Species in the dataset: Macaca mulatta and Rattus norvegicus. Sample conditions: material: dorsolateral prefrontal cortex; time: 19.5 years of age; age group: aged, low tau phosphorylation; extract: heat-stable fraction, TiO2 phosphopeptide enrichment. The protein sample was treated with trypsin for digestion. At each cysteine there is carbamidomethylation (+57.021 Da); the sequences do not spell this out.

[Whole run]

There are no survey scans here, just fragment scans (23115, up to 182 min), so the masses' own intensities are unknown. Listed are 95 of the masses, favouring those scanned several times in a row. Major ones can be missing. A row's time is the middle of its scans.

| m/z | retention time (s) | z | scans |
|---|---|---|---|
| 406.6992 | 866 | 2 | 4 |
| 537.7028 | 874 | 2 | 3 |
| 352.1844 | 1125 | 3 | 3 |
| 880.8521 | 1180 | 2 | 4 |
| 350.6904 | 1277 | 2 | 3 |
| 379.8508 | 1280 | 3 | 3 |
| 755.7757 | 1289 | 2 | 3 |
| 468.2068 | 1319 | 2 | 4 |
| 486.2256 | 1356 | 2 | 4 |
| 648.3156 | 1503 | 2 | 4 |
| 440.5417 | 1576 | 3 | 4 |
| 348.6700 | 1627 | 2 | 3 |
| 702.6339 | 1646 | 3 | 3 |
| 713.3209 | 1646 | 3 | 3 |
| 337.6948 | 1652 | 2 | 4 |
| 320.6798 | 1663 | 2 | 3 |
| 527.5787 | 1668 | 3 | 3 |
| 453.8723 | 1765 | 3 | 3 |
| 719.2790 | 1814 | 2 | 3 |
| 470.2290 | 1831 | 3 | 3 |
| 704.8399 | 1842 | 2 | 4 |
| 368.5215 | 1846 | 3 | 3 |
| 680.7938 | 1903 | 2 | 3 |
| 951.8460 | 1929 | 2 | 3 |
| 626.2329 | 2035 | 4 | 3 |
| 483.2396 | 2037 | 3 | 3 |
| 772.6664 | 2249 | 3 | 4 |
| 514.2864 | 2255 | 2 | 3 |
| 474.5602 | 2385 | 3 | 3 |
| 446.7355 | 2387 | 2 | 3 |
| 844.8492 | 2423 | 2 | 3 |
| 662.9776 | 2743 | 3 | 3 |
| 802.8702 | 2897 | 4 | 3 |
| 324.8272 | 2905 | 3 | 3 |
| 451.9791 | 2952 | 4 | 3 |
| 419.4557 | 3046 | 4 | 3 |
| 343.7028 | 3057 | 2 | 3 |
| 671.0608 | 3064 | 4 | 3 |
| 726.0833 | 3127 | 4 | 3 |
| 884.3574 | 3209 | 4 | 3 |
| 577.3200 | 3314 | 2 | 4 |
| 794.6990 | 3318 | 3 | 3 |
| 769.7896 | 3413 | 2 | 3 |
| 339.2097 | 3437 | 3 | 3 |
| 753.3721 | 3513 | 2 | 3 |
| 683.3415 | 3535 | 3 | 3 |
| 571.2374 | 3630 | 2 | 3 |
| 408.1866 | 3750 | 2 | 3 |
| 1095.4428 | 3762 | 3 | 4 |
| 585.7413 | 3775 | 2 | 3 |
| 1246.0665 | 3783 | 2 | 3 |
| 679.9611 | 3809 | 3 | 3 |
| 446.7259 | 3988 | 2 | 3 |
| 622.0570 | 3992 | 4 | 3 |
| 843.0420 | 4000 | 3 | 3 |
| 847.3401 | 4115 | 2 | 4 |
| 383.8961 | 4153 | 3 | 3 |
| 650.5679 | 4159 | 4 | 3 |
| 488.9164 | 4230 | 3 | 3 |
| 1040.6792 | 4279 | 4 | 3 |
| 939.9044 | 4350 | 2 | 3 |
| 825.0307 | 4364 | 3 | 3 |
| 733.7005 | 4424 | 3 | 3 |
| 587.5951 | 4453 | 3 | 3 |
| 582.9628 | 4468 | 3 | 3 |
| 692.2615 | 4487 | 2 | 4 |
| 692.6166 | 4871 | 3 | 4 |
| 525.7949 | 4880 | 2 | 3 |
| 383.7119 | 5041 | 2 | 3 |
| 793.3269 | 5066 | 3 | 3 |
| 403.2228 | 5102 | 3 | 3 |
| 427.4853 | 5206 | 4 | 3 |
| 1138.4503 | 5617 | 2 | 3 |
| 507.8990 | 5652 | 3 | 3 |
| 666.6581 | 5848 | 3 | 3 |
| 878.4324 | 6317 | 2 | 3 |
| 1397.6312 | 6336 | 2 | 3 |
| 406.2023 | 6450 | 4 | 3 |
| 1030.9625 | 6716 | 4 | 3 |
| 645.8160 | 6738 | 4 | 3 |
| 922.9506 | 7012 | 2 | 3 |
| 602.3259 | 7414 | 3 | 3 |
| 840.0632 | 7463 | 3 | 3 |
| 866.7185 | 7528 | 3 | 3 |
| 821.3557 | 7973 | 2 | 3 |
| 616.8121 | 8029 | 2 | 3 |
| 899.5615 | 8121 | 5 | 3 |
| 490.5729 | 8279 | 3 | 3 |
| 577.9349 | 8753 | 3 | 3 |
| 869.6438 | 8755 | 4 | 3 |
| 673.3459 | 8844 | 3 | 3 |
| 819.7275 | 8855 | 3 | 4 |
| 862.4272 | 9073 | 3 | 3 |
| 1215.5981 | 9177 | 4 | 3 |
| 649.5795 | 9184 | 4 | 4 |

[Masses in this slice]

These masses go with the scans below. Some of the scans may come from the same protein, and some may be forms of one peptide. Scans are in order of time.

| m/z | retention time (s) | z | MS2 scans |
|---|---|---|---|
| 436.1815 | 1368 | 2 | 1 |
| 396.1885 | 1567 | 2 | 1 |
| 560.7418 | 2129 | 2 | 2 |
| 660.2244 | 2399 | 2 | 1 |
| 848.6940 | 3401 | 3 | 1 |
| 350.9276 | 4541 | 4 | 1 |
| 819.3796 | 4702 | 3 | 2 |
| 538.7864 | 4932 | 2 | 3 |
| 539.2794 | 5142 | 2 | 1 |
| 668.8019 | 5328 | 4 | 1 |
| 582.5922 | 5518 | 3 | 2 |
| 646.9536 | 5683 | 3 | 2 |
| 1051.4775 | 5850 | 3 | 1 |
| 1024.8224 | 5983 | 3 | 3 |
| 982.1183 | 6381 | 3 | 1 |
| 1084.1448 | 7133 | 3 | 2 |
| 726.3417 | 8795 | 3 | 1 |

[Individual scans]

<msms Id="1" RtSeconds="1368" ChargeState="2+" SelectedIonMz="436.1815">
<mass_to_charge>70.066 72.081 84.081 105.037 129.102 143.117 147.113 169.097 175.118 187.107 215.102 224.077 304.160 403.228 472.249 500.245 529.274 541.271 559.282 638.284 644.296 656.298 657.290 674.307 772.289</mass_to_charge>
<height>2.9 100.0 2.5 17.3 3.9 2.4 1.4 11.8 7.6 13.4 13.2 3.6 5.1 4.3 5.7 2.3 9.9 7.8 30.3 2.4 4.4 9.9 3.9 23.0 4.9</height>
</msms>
Annotated peaks:
72.081  imm(V)
559.282  y(5)-H3PO4
674.307  y(6)-H3PO4
187.107  a(2)
215.102  b(2)
175.118  y(1)
472.249  y(4)-H3PO4
304.160  y(2)
772.289  y(6)
403.228  y(3)
Possible sequences:
1) VDSS[Phospho]VER, probability 85%
Source protein: Protein tyrosine phosphatase receptor type N2 (PTPRN2, F6UWH5)

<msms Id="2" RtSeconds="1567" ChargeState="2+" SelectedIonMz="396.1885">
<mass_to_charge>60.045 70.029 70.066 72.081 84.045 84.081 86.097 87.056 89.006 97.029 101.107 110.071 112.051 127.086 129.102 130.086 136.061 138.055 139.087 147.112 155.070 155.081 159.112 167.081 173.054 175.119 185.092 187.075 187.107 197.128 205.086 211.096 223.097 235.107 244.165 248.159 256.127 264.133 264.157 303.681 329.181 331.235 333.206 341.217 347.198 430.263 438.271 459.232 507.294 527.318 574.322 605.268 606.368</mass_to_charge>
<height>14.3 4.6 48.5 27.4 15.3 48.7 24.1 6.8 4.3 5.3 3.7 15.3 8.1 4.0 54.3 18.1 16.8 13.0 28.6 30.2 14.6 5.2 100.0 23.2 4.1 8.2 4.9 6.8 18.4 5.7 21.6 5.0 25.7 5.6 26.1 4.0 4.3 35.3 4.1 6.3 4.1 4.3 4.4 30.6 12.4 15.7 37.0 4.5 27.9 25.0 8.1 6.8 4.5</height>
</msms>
Annotated peaks:
159.112  a(2)
129.102  y(1)-H2O
84.081  imm(K-NH3)
70.066  imm(P)
438.271  y(4)
341.217  y(3)
147.112  y(1)
507.294  y(5)-H3PO4
72.081  imm(V)
244.165  y(2)
187.107  b(2)
130.086  y(1)-NH3
60.045  a(1)
347.198  precursor-H3PO4^2
605.268  y(5)
303.681  y(6)-H3PO4^2
256.127  b(3)-H3PO4
101.107  imm(K)
Possible sequences:
1) SVS[Phospho]PPPK, probability 99%
Source protein: Serine and arginine rich splicing factor 6 (SRSF6, H9FYE8)

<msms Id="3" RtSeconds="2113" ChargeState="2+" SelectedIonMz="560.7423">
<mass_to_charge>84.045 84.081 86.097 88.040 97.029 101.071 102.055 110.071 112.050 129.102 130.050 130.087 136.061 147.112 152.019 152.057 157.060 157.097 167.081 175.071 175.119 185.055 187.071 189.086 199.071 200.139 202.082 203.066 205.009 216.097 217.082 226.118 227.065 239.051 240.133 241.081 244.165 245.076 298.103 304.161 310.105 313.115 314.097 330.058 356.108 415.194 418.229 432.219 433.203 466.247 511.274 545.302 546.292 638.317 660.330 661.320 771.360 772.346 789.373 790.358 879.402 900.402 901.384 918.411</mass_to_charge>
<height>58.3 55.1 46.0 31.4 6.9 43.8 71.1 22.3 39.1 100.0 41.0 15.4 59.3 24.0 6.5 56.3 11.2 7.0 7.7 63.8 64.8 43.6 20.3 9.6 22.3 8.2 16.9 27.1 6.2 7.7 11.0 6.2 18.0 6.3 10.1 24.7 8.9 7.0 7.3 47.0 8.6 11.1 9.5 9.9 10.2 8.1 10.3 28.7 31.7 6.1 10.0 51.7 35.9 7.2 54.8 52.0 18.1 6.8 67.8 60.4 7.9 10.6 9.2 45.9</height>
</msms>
Annotated peaks: nothing assigned
Possible sequences: not identified

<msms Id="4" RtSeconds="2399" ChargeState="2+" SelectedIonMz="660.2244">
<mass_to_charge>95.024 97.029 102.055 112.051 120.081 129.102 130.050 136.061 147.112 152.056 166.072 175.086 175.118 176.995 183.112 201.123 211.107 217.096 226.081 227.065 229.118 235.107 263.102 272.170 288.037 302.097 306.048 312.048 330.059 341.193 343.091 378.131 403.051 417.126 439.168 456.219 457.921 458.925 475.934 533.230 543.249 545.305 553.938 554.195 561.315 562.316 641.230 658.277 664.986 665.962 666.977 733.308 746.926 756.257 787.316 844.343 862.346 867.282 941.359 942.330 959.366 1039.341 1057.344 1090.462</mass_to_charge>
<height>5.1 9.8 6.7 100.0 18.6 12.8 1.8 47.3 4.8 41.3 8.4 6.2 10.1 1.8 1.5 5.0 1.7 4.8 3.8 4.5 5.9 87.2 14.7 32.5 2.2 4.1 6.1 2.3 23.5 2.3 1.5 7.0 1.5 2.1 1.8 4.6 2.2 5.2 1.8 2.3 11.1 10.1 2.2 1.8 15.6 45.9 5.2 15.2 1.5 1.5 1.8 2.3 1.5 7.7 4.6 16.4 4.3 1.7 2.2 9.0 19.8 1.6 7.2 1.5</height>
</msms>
Annotated peaks:
235.107  a(2)
272.170  y(2)
959.366  y(9)-H3PO4
120.081  imm(F)
844.343  y(8)-H3PO4
658.277  y(6)-H3PO4
263.102  b(2)
543.249  y(5)-H3PO4
175.118  y(1)
942.330  y(8)
756.257  y(6)
1057.344  y(9)
378.131  b(3)
102.055  imm(E)
641.230  y(5)
456.219  y(4)-H3PO4
787.316  y(7)-H3PO4
302.097  internal-DGE
341.193  y(3)-H3PO4
417.126  internal-DGED
554.195  y(4)
439.168  y(3)
867.282  y(7)-H2O
1039.341  y(9)-H2O
Possible sequences:
1) DFDGEDSDS[Phospho]PR, probability 99%
Source protein: Serine/threonine-protein kinase MRCK alpha (CDC42BPA, A0A5F8A7D6)

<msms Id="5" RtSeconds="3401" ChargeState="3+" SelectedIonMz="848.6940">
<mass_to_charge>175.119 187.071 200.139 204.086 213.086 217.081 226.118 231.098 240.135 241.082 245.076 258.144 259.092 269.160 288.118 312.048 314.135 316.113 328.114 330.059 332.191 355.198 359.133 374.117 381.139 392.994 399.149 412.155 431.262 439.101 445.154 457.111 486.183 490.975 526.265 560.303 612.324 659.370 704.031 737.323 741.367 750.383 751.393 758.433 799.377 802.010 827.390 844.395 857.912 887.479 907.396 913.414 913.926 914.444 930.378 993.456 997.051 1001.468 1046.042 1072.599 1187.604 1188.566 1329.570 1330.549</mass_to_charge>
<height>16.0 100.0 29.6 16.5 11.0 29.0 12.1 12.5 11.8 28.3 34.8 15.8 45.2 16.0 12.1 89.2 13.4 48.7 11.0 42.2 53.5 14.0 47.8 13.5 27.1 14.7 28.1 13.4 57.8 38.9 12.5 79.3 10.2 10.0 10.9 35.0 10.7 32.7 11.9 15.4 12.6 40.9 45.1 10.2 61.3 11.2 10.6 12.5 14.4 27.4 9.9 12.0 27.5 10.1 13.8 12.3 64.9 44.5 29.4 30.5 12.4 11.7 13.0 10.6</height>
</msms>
Annotated peaks:
187.071  b(2)
431.262  y(4)
332.191  y(3)
316.113  b(3)
1001.468  y(19)-H3PO4^2
560.303  y(5)
659.370  y(6)
1072.599  y(10)
887.479  y(8)
258.144  y(2)-NH3
857.912  y(16)-H3PO4^2
374.117  internal-DEE
445.154  b(4)
288.118  a(3)
758.433  y(7)
Possible sequences:
1) ADEESAEDTQS[Phospho]NDGKEVVEVGQK, probability 65%
2) ADEESAEDT[Phospho]QSNDGKEVVEVGQK, probability 30%
Source protein: non-specific serine/threonine protein kinase (EGK_20041, G7N128)

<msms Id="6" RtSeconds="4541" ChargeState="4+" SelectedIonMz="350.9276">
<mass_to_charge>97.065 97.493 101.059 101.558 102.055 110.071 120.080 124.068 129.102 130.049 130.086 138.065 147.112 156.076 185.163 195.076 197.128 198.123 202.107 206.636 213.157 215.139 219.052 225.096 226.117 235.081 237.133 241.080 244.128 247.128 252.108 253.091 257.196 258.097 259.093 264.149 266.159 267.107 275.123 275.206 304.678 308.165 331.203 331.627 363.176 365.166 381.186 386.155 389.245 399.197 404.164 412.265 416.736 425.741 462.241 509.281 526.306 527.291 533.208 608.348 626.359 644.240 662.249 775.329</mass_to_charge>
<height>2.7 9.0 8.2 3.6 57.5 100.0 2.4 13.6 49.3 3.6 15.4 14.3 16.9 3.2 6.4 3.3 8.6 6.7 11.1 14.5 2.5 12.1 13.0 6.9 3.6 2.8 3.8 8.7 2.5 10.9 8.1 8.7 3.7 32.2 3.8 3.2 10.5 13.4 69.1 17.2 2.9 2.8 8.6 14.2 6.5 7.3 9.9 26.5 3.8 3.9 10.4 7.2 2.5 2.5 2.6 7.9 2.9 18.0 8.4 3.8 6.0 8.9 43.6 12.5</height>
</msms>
Annotated peaks: nothing assigned
Possible sequences: no reliable match

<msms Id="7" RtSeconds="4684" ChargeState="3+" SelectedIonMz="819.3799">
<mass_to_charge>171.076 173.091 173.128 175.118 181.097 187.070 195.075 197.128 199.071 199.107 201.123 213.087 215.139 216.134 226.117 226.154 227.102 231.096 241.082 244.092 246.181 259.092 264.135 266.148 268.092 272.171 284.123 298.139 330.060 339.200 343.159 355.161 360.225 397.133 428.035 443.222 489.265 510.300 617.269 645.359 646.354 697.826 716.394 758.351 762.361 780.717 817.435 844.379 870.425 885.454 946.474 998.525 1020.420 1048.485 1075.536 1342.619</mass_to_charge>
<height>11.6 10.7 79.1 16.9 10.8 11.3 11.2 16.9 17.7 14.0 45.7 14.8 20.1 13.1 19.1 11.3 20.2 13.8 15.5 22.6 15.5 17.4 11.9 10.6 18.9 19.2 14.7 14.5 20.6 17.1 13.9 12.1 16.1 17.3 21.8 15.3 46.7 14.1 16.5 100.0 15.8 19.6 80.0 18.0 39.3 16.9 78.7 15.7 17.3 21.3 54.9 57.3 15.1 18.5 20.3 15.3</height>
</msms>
Annotated peaks:
645.359  y(6)
716.394  y(7)
173.128  internal-SL-CO
817.435  y(8)
998.525  b(9)
946.474  y(9)
489.265  y(4)
201.123  internal-SL
244.092  internal-EN
885.454  b(8)
1075.536  y(10)
227.102  internal-PE
259.092  internal-EE
360.225  y(3)
246.181  y(2)
241.082  internal-EE-H2O
443.222  b(8)^2
213.087  internal-ET-H2O
298.139  internal-PEA
199.107  b(2)-NH3
343.159  internal-VEN
231.096  internal-ET
216.134  b(2)
173.091  b(3)^2
Possible sequences:
1) KSERPEASLSS[Phospho]EEETAGVENVK, probability 60%
2) KSERPEASLS[Phospho]SEEETAGVENVK, probability 35%
Source protein: Protein tyrosine phosphatase receptor type N2 (PTPRN2, F6UWH5)

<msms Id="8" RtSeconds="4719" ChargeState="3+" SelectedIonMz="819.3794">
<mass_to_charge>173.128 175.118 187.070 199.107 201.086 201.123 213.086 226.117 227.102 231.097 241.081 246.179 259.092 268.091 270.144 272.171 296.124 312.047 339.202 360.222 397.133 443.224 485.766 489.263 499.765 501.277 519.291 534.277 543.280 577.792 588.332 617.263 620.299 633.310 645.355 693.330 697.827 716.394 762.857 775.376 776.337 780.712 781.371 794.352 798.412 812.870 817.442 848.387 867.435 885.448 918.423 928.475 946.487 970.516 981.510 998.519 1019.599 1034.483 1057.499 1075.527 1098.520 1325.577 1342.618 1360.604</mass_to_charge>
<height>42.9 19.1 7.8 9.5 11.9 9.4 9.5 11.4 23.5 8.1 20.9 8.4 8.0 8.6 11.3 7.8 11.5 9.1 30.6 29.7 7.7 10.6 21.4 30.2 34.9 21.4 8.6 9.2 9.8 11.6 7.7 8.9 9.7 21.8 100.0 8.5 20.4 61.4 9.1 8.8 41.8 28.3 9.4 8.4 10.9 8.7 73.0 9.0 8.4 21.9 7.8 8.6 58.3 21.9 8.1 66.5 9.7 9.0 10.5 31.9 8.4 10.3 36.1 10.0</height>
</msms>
Annotated peaks:
645.355  y(6)
817.442  y(8)
998.519  b(9)
716.394  y(7)
946.487  y(9)
173.128  internal-SL-CO
499.765  b(9)^2
1075.527  y(10)
489.263  y(4)
360.222  y(3)
227.102  internal-PE
885.448  b(8)
501.277  b(4)
241.081  internal-EE-H2O
201.086  internal-EA
577.792  b(11)-H3PO4^2
798.412  b(7)
443.224  b(8)^2
1057.499  y(10)-H2O
1360.604  y(13)-H3PO4
199.107  b(2)-NH3
213.086  internal-ET-H2O
781.371  b(7)-NH3
201.123  internal-SL
534.277  b(10)-H3PO4^2
928.475  y(9)-H2O
246.179  y(2)
867.435  b(8)-H2O
981.510  b(9)-NH3
231.097  internal-ET
259.092  internal-EE
588.332  y(5)
Possible sequences:
1) KSERPEASLS[Phospho]SEEETAGVENVK, probability 50%
2) KSERPEASLSS[Phospho]EEETAGVENVK, probability 50%
Source protein: Protein tyrosine phosphatase receptor type N2 (PTPRN2, F6UWH5)

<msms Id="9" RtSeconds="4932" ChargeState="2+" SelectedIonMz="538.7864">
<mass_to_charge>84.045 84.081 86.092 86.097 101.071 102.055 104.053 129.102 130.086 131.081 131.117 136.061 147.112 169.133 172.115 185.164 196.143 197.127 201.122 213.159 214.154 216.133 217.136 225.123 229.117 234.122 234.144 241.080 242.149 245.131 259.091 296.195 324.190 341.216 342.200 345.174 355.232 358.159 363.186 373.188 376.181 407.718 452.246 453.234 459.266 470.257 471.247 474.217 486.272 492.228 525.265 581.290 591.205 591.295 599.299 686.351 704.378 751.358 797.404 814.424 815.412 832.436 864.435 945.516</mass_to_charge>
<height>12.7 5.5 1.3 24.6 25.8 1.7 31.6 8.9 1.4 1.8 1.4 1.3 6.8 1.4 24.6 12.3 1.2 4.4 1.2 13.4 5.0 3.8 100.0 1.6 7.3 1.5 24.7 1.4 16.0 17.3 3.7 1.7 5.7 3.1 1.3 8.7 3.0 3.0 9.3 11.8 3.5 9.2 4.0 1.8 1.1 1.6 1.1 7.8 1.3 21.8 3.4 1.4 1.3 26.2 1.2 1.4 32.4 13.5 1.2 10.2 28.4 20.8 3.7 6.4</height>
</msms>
Annotated peaks:
217.136  a(2)
704.378  y(6)
104.053  imm(M)
815.412  y(7)-NH3
591.295  y(5)
101.071  imm(Q)
234.144  y(2)
86.097  imm(L/I)
492.228  y(4)
832.436  y(7)
245.131  b(2)
242.149  internal-LQ
213.159  internal-LV
84.045  imm(E-H2O)
185.164  internal-LV-CO
373.188  b(3)
814.424  y(7)-H2O
363.186  y(3)
407.718  y(7)-H2O^2
129.102  y(1)-H2O
345.174  y(3)-H2O
474.217  y(4)-H2O
229.117  internal-VE
147.112  y(1)
945.516  y(8)
324.190  internal-LVE-H2O
84.081  imm(K-NH3)
214.154  internal-LQ-CO
216.133  y(2)-H2O
259.091  internal-EE
341.216  internal-QLV
358.159  internal-VEE
355.232  internal-LQL
102.055  imm(E)
470.257  internal-QLVE
130.086  y(1)-NH3
241.080  internal-EE-H2O
486.272  b(4)
342.200  internal-LVE
201.122  internal-VE-CO
Possible sequences:
1) MLQLVEESK, probability 99%
Source protein: Synaptosomal-associated protein 25 (SNAP25, P60877)

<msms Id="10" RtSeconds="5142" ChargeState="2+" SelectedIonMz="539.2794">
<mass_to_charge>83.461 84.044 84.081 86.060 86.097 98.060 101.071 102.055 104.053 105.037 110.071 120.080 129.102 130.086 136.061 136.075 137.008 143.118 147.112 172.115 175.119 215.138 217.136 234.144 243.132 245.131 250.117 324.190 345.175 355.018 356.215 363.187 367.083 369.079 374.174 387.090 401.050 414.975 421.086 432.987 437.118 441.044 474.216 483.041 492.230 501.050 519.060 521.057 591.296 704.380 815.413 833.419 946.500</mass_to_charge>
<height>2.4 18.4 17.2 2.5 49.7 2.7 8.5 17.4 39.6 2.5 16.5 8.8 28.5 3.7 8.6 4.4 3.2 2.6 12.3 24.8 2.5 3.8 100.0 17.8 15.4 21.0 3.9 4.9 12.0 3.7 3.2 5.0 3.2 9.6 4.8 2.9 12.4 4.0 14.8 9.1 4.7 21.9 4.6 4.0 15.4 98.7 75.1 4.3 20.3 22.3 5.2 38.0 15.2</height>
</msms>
Against scan 9, this peptide measures about 0.99 Da heavier. The peaks in common include that scan's b(2), y(1), y(2), y(3), y(4), y(5) and y(6). Shifted by that mass: scan 9's b(3) to 374.174, y(7) to 833.419, y(8) to 946.500.
Annotated peaks:
217.136  a(2)
86.097  imm(L/I)
104.053  imm(M)
833.419  y(7)
129.102  y(1)-H2O
704.380  y(6)
245.131  b(2)
591.296  y(5)
84.044  imm(E-H2O)
234.144  y(2)
102.055  imm(E)
84.081  imm(K-NH3)
243.132  internal-LQ[Deamidated]
492.230  y(4)
946.500  y(8)
147.112  y(1)
345.175  y(3)-H2O
815.413  y(7)-H2O
363.187  y(3)
374.174  b(3)
474.216  y(4)-H2O
215.138  internal-LQ[Deamidated]-CO
130.086  y(1)-NH3
356.215  internal-LQ[Deamidated]L
Possible sequences:
1) MLQ[Deamidated]LVEESK, probability 99%
Source protein: Synaptosomal-associated protein 25 (SNAP25, P60877)

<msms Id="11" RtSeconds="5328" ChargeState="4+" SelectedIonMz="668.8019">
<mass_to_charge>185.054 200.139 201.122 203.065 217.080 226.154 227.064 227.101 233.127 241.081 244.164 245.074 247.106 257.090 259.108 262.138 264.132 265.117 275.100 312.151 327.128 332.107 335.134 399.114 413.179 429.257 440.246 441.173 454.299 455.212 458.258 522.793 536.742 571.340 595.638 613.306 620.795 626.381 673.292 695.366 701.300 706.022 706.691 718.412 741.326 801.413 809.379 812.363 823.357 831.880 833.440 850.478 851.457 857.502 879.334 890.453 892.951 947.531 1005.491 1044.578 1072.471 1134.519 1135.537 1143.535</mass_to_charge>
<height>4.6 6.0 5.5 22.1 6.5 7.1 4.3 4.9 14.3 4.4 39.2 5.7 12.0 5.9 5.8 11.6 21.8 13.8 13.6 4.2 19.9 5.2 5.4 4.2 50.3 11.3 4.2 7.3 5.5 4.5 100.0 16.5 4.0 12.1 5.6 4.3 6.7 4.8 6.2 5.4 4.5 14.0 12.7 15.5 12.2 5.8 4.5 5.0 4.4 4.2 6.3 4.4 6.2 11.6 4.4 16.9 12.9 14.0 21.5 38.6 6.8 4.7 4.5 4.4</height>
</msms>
Annotated peaks: nothing assigned
Possible sequences: unidentified

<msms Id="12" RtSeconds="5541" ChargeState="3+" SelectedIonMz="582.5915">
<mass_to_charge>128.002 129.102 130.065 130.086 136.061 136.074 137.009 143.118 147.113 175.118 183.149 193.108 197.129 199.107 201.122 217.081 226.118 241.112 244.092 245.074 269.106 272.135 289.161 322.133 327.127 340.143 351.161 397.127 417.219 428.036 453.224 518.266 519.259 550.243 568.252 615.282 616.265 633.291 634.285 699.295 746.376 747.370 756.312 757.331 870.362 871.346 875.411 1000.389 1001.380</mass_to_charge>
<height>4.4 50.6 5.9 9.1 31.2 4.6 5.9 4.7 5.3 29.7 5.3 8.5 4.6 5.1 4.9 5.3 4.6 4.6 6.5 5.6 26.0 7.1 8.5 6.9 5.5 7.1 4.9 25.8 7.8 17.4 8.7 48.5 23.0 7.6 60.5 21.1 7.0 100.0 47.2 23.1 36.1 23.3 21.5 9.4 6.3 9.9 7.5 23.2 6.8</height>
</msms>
Annotated peaks:
633.291  y(5)
568.252  b(5)
518.266  y(4)
746.376  y(6)
175.118  y(1)
269.106  b(2)
1000.389  b(9)
699.295  b(6)
756.312  b(7)
615.282  y(5)-H2O
871.346  b(8)
453.224  b(4)
289.161  y(2)
417.219  y(3)
550.243  b(5)-H2O
875.411  y(7)
272.135  y(2)-NH3
340.143  b(3)
616.265  y(5)-NH3
322.133  b(3)-H2O
245.074  internal-N[Deamidated]E
217.081  internal-DT
241.112  a(2)
Possible sequences:
1) HMALDMGN[Deamidated]EIDTQNR, probability 90%
Source protein: Synaptosomal-associated protein 25 (SNAP25, P60877)

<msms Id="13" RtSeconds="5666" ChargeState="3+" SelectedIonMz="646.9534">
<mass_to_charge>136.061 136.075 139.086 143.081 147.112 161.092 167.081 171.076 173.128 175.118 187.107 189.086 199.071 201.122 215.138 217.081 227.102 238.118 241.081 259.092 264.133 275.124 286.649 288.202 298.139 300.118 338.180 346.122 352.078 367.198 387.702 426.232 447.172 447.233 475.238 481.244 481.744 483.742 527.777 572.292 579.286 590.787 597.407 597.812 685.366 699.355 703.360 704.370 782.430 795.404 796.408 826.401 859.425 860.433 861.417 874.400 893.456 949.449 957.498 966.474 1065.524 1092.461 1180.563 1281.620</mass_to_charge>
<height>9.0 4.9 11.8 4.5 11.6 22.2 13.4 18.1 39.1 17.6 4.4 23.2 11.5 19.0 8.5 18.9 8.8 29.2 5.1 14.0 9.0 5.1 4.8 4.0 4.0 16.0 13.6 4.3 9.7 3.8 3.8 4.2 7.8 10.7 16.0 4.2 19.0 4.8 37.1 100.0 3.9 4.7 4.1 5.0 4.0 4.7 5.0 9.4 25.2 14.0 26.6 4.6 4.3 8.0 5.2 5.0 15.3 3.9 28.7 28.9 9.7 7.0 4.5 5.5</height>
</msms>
Annotated peaks:
572.292  y(4)
966.474  y(8)-H3PO4
782.430  y(6)
189.086  b(2)
161.092  a(2)
217.081  internal-SE
171.076  b(2)-H2O
175.118  y(1)
475.238  y(3)
300.118  b(3)-H2O
259.092  internal-EE
338.180  y(2)
199.071  internal-SE-H2O
215.138  internal-LT
447.172  b(4)
1281.620  y(11)-H3PO4
241.081  internal-EE-H2O
136.075  imm(Y)
286.649  y(4)^2
483.742  y(8)-H3PO4^2
590.787  y(10)-H3PO4^2
1180.563  y(10)-H3PO4
346.122  internal-SEE
426.232  y(7)-H3PO4^2
Possible sequences:
1) TSEELTDVDS[Phospho]PLPHYR, probability 99%
Source protein: Ermin (ERMN, A0A1D5Q5I2)

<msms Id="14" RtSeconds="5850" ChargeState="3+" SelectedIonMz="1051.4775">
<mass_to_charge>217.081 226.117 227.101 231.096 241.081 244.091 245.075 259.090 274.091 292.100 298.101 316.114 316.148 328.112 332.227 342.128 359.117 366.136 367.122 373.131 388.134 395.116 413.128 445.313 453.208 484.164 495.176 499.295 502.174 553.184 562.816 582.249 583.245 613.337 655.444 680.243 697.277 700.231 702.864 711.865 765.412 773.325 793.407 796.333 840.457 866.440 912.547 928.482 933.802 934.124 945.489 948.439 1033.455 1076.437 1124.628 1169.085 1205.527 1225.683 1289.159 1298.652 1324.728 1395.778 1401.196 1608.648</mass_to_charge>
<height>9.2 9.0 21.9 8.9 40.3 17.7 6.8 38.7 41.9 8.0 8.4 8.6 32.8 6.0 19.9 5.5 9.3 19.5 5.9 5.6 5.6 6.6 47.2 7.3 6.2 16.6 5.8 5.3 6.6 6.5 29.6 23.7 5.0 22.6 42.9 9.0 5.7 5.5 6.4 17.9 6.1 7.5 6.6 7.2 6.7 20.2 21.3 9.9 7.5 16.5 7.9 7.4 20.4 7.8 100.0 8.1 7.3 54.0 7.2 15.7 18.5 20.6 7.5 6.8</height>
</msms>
Annotated peaks:
1124.628  y(10)
1225.683  y(11)
413.128  b(4)-H2O
655.444  y(6)
241.081  b(2)-H2O
259.090  b(2)
562.816  y(10)^2
613.337  y(11)^2
912.547  y(8)
1395.778  y(13)
332.227  y(3)
1324.728  y(12)
244.091  internal-GDA
484.164  b(5)-H2O
928.482  y(18)^2
217.081  internal-SE
226.117  internal-QP
231.096  a(2)
316.114  b(3)
298.101  b(3)-H2O
1169.085  y(23)-H3PO4^2
445.313  y(4)
245.075  internal-ED
840.457  y(16)-H2O^2
502.174  b(5)
373.131  internal-DEQ
700.231  b(7)-H2O
342.128  internal-PDE
Possible sequences:
1) EEGDASEDS[Phospho]PLSSASSQAVTPDEQPILGKK, probability 60%
2) EEGDASEDSPLS[Phospho]SASSQAVTPDEQPILGKK, probability 10%
3) EEGDASEDSPLSSAS[Phospho]SQAVTPDEQPILGKK, probability 10%
4) EEGDASEDSPLSSASS[Phospho]QAVTPDEQPILGKK, probability 5%
Source protein: Ermin (ERMN, A0A1D5Q5I2)

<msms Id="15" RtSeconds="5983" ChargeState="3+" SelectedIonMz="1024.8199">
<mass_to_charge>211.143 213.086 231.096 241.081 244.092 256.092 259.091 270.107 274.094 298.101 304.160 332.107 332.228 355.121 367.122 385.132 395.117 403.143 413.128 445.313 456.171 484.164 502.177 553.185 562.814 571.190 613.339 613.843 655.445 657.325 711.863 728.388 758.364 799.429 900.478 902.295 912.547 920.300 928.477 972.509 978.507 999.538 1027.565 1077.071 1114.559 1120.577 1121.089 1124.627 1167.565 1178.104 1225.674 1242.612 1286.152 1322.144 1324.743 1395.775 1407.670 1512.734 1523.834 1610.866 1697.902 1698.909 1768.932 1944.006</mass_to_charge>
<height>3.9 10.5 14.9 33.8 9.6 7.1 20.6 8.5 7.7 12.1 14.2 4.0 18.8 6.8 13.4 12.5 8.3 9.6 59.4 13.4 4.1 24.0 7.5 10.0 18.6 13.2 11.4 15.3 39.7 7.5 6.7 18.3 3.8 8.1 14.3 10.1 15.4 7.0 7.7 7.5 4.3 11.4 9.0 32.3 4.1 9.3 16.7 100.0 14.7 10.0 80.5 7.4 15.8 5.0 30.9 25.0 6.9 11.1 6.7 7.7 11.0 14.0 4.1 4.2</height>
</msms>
Annotated peaks:
1124.627  y(10)
1225.674  y(11)
413.128  b(4)-H2O
655.445  y(6)
241.081  b(2)-H2O
1077.071  y(21)^2
1324.743  y(12)
1395.775  y(13)
484.164  b(5)-H2O
259.091  b(2)
332.228  y(3)
562.814  y(10)^2
1286.152  y(25)^2
912.547  y(8)
613.843  y(11)^2+i
231.096  a(2)
1698.909  y(16)+i
445.313  y(4)
571.190  b(6)-H2O
298.101  b(3)-H2O
613.339  y(11)^2
1697.902  y(16)
213.086  internal-PD
902.295  b(9)-H2O
1178.104  y(23)^2
403.143  internal-DASE
244.092  internal-GDA
1120.577  y(22)^2
1027.565  y(9)
928.477  y(18)^2
1610.866  y(15)
502.177  b(5)
1242.612  y(24)^2
920.300  b(9)
1407.670  y(28)^2
1523.834  y(14)
1768.932  y(17)
332.107  internal-SED
211.143  internal-PL
Possible sequences:
1) EEGDASEDSPLSSASSQAVTPDEQPILGKK, probability 99%
Source protein: Ermin (ERMN, A0A1D5Q5I2)

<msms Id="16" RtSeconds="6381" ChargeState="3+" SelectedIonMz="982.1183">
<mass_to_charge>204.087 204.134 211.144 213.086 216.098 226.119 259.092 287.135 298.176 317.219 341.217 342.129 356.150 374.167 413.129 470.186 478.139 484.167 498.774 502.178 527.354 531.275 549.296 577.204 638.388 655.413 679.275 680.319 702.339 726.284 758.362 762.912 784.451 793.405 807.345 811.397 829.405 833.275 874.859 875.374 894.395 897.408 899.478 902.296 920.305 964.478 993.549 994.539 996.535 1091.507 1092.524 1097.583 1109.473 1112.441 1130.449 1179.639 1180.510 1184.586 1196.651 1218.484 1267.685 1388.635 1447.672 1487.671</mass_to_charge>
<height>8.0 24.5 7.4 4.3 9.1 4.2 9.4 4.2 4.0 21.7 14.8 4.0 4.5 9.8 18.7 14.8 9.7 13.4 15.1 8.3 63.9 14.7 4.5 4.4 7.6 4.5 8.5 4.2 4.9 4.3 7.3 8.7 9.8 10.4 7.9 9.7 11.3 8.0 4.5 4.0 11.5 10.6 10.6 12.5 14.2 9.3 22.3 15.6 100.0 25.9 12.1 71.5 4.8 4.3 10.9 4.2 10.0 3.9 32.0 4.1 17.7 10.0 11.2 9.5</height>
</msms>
Compared with scan 15, the neutral mass is about 128.10 Da lighter. Recurring here: scan 15's b(2), b(5) and b(9). Moved by the same mass, divided by the ion's charge: scan 15's y(8) to 784.451 (y(7) here), y(9) to 899.478 (y(8) here), y(10) to 996.535 (y(9) here), y(10)^2 to 498.774 (y(9)^2 here), y(11) to 1097.583 (y(10) here).
Annotated peaks:
996.535  y(9)
1097.583  y(10)
527.354  y(5)
1196.651  y(11)
204.134  y(2)
317.219  y(3)
413.129  b(4)-H2O
1267.685  y(12)
498.774  y(9)^2
470.186  internal-PDEQ
920.305  b(9)
484.167  b(5)-H2O
902.296  b(9)-H2O
1130.449  b(11)
899.478  y(8)
784.451  y(7)
374.167  internal-ASSQ
259.092  b(2)
216.098  internal-SQ
502.178  b(5)
833.275  b(8)
638.388  y(6)-NH3
211.144  internal-PL
655.413  y(6)
549.296  y(10)^2
1112.441  b(11)-H2O
213.086  internal-PD
287.135  internal-SQA
680.319  internal-PDEQPI
226.119  internal-QP
298.176  internal-SPL
342.129  internal-PDE
Possible sequences:
1) EEGDASEDSPLSSASSQAVTPDEQPILGK, probability 90%
Source protein: Ermin (ERMN, A0A1D5Q5I2)

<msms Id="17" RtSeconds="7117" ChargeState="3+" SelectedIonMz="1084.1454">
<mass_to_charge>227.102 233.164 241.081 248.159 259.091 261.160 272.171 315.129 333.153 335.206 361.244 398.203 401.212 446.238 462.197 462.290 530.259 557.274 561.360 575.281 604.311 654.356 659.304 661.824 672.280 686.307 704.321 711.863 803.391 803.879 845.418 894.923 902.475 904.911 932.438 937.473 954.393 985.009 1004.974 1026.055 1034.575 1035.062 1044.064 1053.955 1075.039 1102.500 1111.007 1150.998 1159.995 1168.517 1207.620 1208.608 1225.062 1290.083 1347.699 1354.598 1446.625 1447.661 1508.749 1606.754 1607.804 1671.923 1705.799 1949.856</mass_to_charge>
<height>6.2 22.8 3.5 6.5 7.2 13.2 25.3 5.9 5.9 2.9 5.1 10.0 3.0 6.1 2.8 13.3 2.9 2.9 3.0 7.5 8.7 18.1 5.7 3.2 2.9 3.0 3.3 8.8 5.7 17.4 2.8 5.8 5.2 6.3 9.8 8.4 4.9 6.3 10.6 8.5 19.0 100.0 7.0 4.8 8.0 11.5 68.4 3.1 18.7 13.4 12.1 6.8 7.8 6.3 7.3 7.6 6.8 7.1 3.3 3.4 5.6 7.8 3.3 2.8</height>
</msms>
Annotated peaks:
1111.007  y(23)-H3PO4^2
272.171  y(2)
233.164  a(2)
1159.995  y(23)^2
654.356  y(6)
803.879  y(17)-H3PO4^2
1168.517  y(24)-H3PO4^2
261.160  b(2)
1207.620  y(12)
1004.974  y(21)-H3PO4^2
932.438  b(8)
604.311  y(12)^2
937.473  y(9)
1225.062  y(25)-H3PO4^2
575.281  b(5)
259.091  internal-EE
904.911  y(19)-H3PO4^2
227.102  internal-PE
446.238  b(4)
315.129  internal-GQE
333.153  internal-FGQ
1053.955  y(21)^2
241.081  internal-EE-H2O
1606.754  y(17)-H3PO4
704.321  b(6)
661.824  y(13)^2
1150.998  y(23)-H2O^2
686.307  b(6)-H2O
401.212  y(3)
557.274  b(5)-H2O
462.197  internal-FGQE
Possible sequences:
1) LFGQEELDPDSLSDAS[Phospho]GSDGGRGPEPGVEPR, probability 60%
2) LFGQEELDPDSLSDASGS[Phospho]DGGRGPEPGVEPR, probability 35%
Source protein: FHA domain-containing protein (EGK_18602, G7MWJ0)

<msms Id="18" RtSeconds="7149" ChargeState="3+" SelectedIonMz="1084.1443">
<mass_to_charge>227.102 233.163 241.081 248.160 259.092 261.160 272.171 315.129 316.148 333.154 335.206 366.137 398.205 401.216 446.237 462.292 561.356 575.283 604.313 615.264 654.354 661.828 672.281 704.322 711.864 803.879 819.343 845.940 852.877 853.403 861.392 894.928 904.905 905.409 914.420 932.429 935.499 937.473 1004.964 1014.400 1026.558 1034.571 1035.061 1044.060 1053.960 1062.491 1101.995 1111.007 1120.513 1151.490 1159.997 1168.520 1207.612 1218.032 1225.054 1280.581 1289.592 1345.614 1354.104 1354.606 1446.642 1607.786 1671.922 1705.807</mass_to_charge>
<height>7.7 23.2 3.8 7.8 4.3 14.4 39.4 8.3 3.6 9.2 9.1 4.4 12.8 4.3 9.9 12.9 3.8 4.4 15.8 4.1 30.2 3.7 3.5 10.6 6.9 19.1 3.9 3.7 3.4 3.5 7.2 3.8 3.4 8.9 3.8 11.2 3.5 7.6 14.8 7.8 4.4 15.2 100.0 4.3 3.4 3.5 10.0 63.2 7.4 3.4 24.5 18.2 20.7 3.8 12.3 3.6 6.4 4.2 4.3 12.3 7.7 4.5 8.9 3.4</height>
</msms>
Annotated peaks:
1111.007  y(23)-H3PO4^2
272.171  y(2)
654.354  y(6)
1159.997  y(23)^2
233.163  a(2)
1207.612  y(12)
803.879  y(17)-H3PO4^2
1168.520  y(24)-H3PO4^2
604.313  y(12)^2
1004.964  y(21)-H3PO4^2
261.160  b(2)
1354.606  y(27)-H3PO4^2+i
1225.054  y(25)-H3PO4^2
932.429  b(8)
704.322  b(6)
446.237  b(4)
333.154  internal-FGQ
315.129  internal-GQE
1446.642  y(29)-H3PO4^2
227.102  internal-PE
937.473  y(9)
861.392  y(18)-H3PO4^2
1289.592  y(26)-H3PO4^2
575.283  b(5)
259.092  internal-EE
401.216  y(3)
1354.104  y(27)-H3PO4^2
615.264  internal-PDSLSD
241.081  internal-EE-H2O
914.420  b(8)-H2O
661.828  y(13)^2
316.148  internal-DSL
1062.491  y(22)-H3PO4^2
852.877  y(17)^2
904.905  y(19)-H3PO4^2
1151.490  y(23)-NH3^2
1053.960  y(21)^2
Possible sequences:
1) LFGQEELDPDSLSDAS[Phospho]GSDGGRGPEPGVEPR, probability 65%
2) LFGQEELDPDSLSDASGS[Phospho]DGGRGPEPGVEPR, probability 35%
Source protein: FHA domain-containing protein (EGK_18602, G7MWJ0)

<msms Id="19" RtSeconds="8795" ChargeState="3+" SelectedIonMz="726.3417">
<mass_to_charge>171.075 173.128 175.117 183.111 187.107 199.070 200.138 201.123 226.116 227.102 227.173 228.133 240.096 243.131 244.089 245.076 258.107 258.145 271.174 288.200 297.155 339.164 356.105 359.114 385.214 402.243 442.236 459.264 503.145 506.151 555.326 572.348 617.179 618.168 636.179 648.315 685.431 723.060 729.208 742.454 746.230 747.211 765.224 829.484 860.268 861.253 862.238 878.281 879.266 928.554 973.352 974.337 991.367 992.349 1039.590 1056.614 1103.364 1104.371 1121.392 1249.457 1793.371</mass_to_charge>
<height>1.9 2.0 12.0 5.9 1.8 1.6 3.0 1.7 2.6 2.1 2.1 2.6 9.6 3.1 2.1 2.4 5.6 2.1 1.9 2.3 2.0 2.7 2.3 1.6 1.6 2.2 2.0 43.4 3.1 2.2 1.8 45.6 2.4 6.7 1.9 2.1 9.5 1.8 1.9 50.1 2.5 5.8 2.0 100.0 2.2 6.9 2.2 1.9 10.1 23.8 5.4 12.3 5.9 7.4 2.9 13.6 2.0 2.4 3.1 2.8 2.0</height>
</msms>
Annotated peaks:
829.484  y(8)
742.454  y(7)
572.348  y(5)
459.264  y(4)
928.554  y(9)
1056.614  y(10)
974.337  b(8)-H2O
175.117  y(1)
879.266  b(7)
240.096  internal-EQ-H2O
685.431  y(6)
992.349  b(8)
861.253  b(7)-H2O
618.168  b(5)-H2O
747.211  b(6)-H2O
258.107  internal-EQ
1121.392  b(9)
243.131  internal-LE
503.145  b(4)-H2O
200.138  internal-NL-CO
1039.590  y(10)-NH3
1249.457  b(10)
228.133  internal-NL
245.076  b(2)
1104.371  b(9)-NH3
288.200  y(2)
356.105  b(3)-H2O
862.238  b(7)-NH3
506.151  internal-M[Oxidation]DEN
402.243  y(3)
227.173  internal-II
258.145  internal-SGI
1103.364  b(9)-H2O
765.224  b(6)
442.236  y(4)-NH3
271.174  y(2)-NH3
636.179  b(5)
555.326  y(5)-NH3
187.107  internal-VS
385.214  y(3)-NH3
Possible sequences:
1) EN[Deamidated]EM[Oxidation]DENLEQVSGIIGNLR, probability 95%
Source protein: Synaptosomal-associated protein 25 (SNAP25, P60877)

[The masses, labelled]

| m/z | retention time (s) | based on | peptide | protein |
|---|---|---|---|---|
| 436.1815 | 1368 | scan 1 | VDSS[Phospho]VER | PTPRN2 |
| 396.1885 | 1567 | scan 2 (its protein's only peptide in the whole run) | SVS[Phospho]PPPK | SRSF6 (rests on one peptide) |
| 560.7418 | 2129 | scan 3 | unassigned | - |
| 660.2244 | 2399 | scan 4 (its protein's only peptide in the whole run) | DFDGEDSDS[Phospho]PR | CDC42BPA (rests on one peptide) |
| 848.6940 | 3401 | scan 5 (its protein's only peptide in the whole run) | ADEESAEDTQS[Phospho]NDGKEVVEVGQK (site uncertain) | non-specific serine/threonine protein kinase (G7N128) (rests on one peptide) |
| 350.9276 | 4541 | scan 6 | unassigned | - |
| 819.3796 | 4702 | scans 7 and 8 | KSERPEASLSS[Phospho]EEETAGVENVK (site uncertain) | PTPRN2 |
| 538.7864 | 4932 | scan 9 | MLQLVEESK | SNAP25 |
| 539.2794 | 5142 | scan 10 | MLQ[Deamidated]LVEESK | SNAP25 |
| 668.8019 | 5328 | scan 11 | unassigned | - |
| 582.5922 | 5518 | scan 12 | HMALDMGN[Deamidated]EIDTQNR | SNAP25 |
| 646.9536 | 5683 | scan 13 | TSEELTDVDS[Phospho]PLPHYR | ERMN |
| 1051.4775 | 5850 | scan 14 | EEGDASEDS[Phospho]PLSSASSQAVTPDEQPILGKK (site uncertain) | ERMN |
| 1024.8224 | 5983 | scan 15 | EEGDASEDSPLSSASSQAVTPDEQPILGKK | ERMN |
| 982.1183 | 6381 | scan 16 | EEGDASEDSPLSSASSQAVTPDEQPILGK | ERMN |
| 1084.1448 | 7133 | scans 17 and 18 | LFGQEELDPDSLSDAS[Phospho]GSDGGRGPEPGVEPR (site uncertain) | FHA domain-containing protein (G7MWJ0) |
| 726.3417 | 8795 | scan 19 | EN[Deamidated]EM[Oxidation]DENLEQVSGIIGNLR | SNAP25 |

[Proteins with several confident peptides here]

- Scans 1, 7 and 8: 2 peptides of Protein tyrosine phosphatase receptor type N2 (PTPRN2, F6UWH5). These scans cover residues 233-239 and 427-448 of its 1015 residues.
- Scans 9, 10, 12 and 19: 3 peptides of Synaptosomal-associated protein 25 (SNAP25, P60877). These scans cover residues 32-40 and 143-176 of its 206 residues.
- Scans 13, 14, 15 and 16: 3 peptides of Ermin (ERMN, A0A1D5Q5I2). These scans cover residues 65-80 and 254-283 of its 320 residues.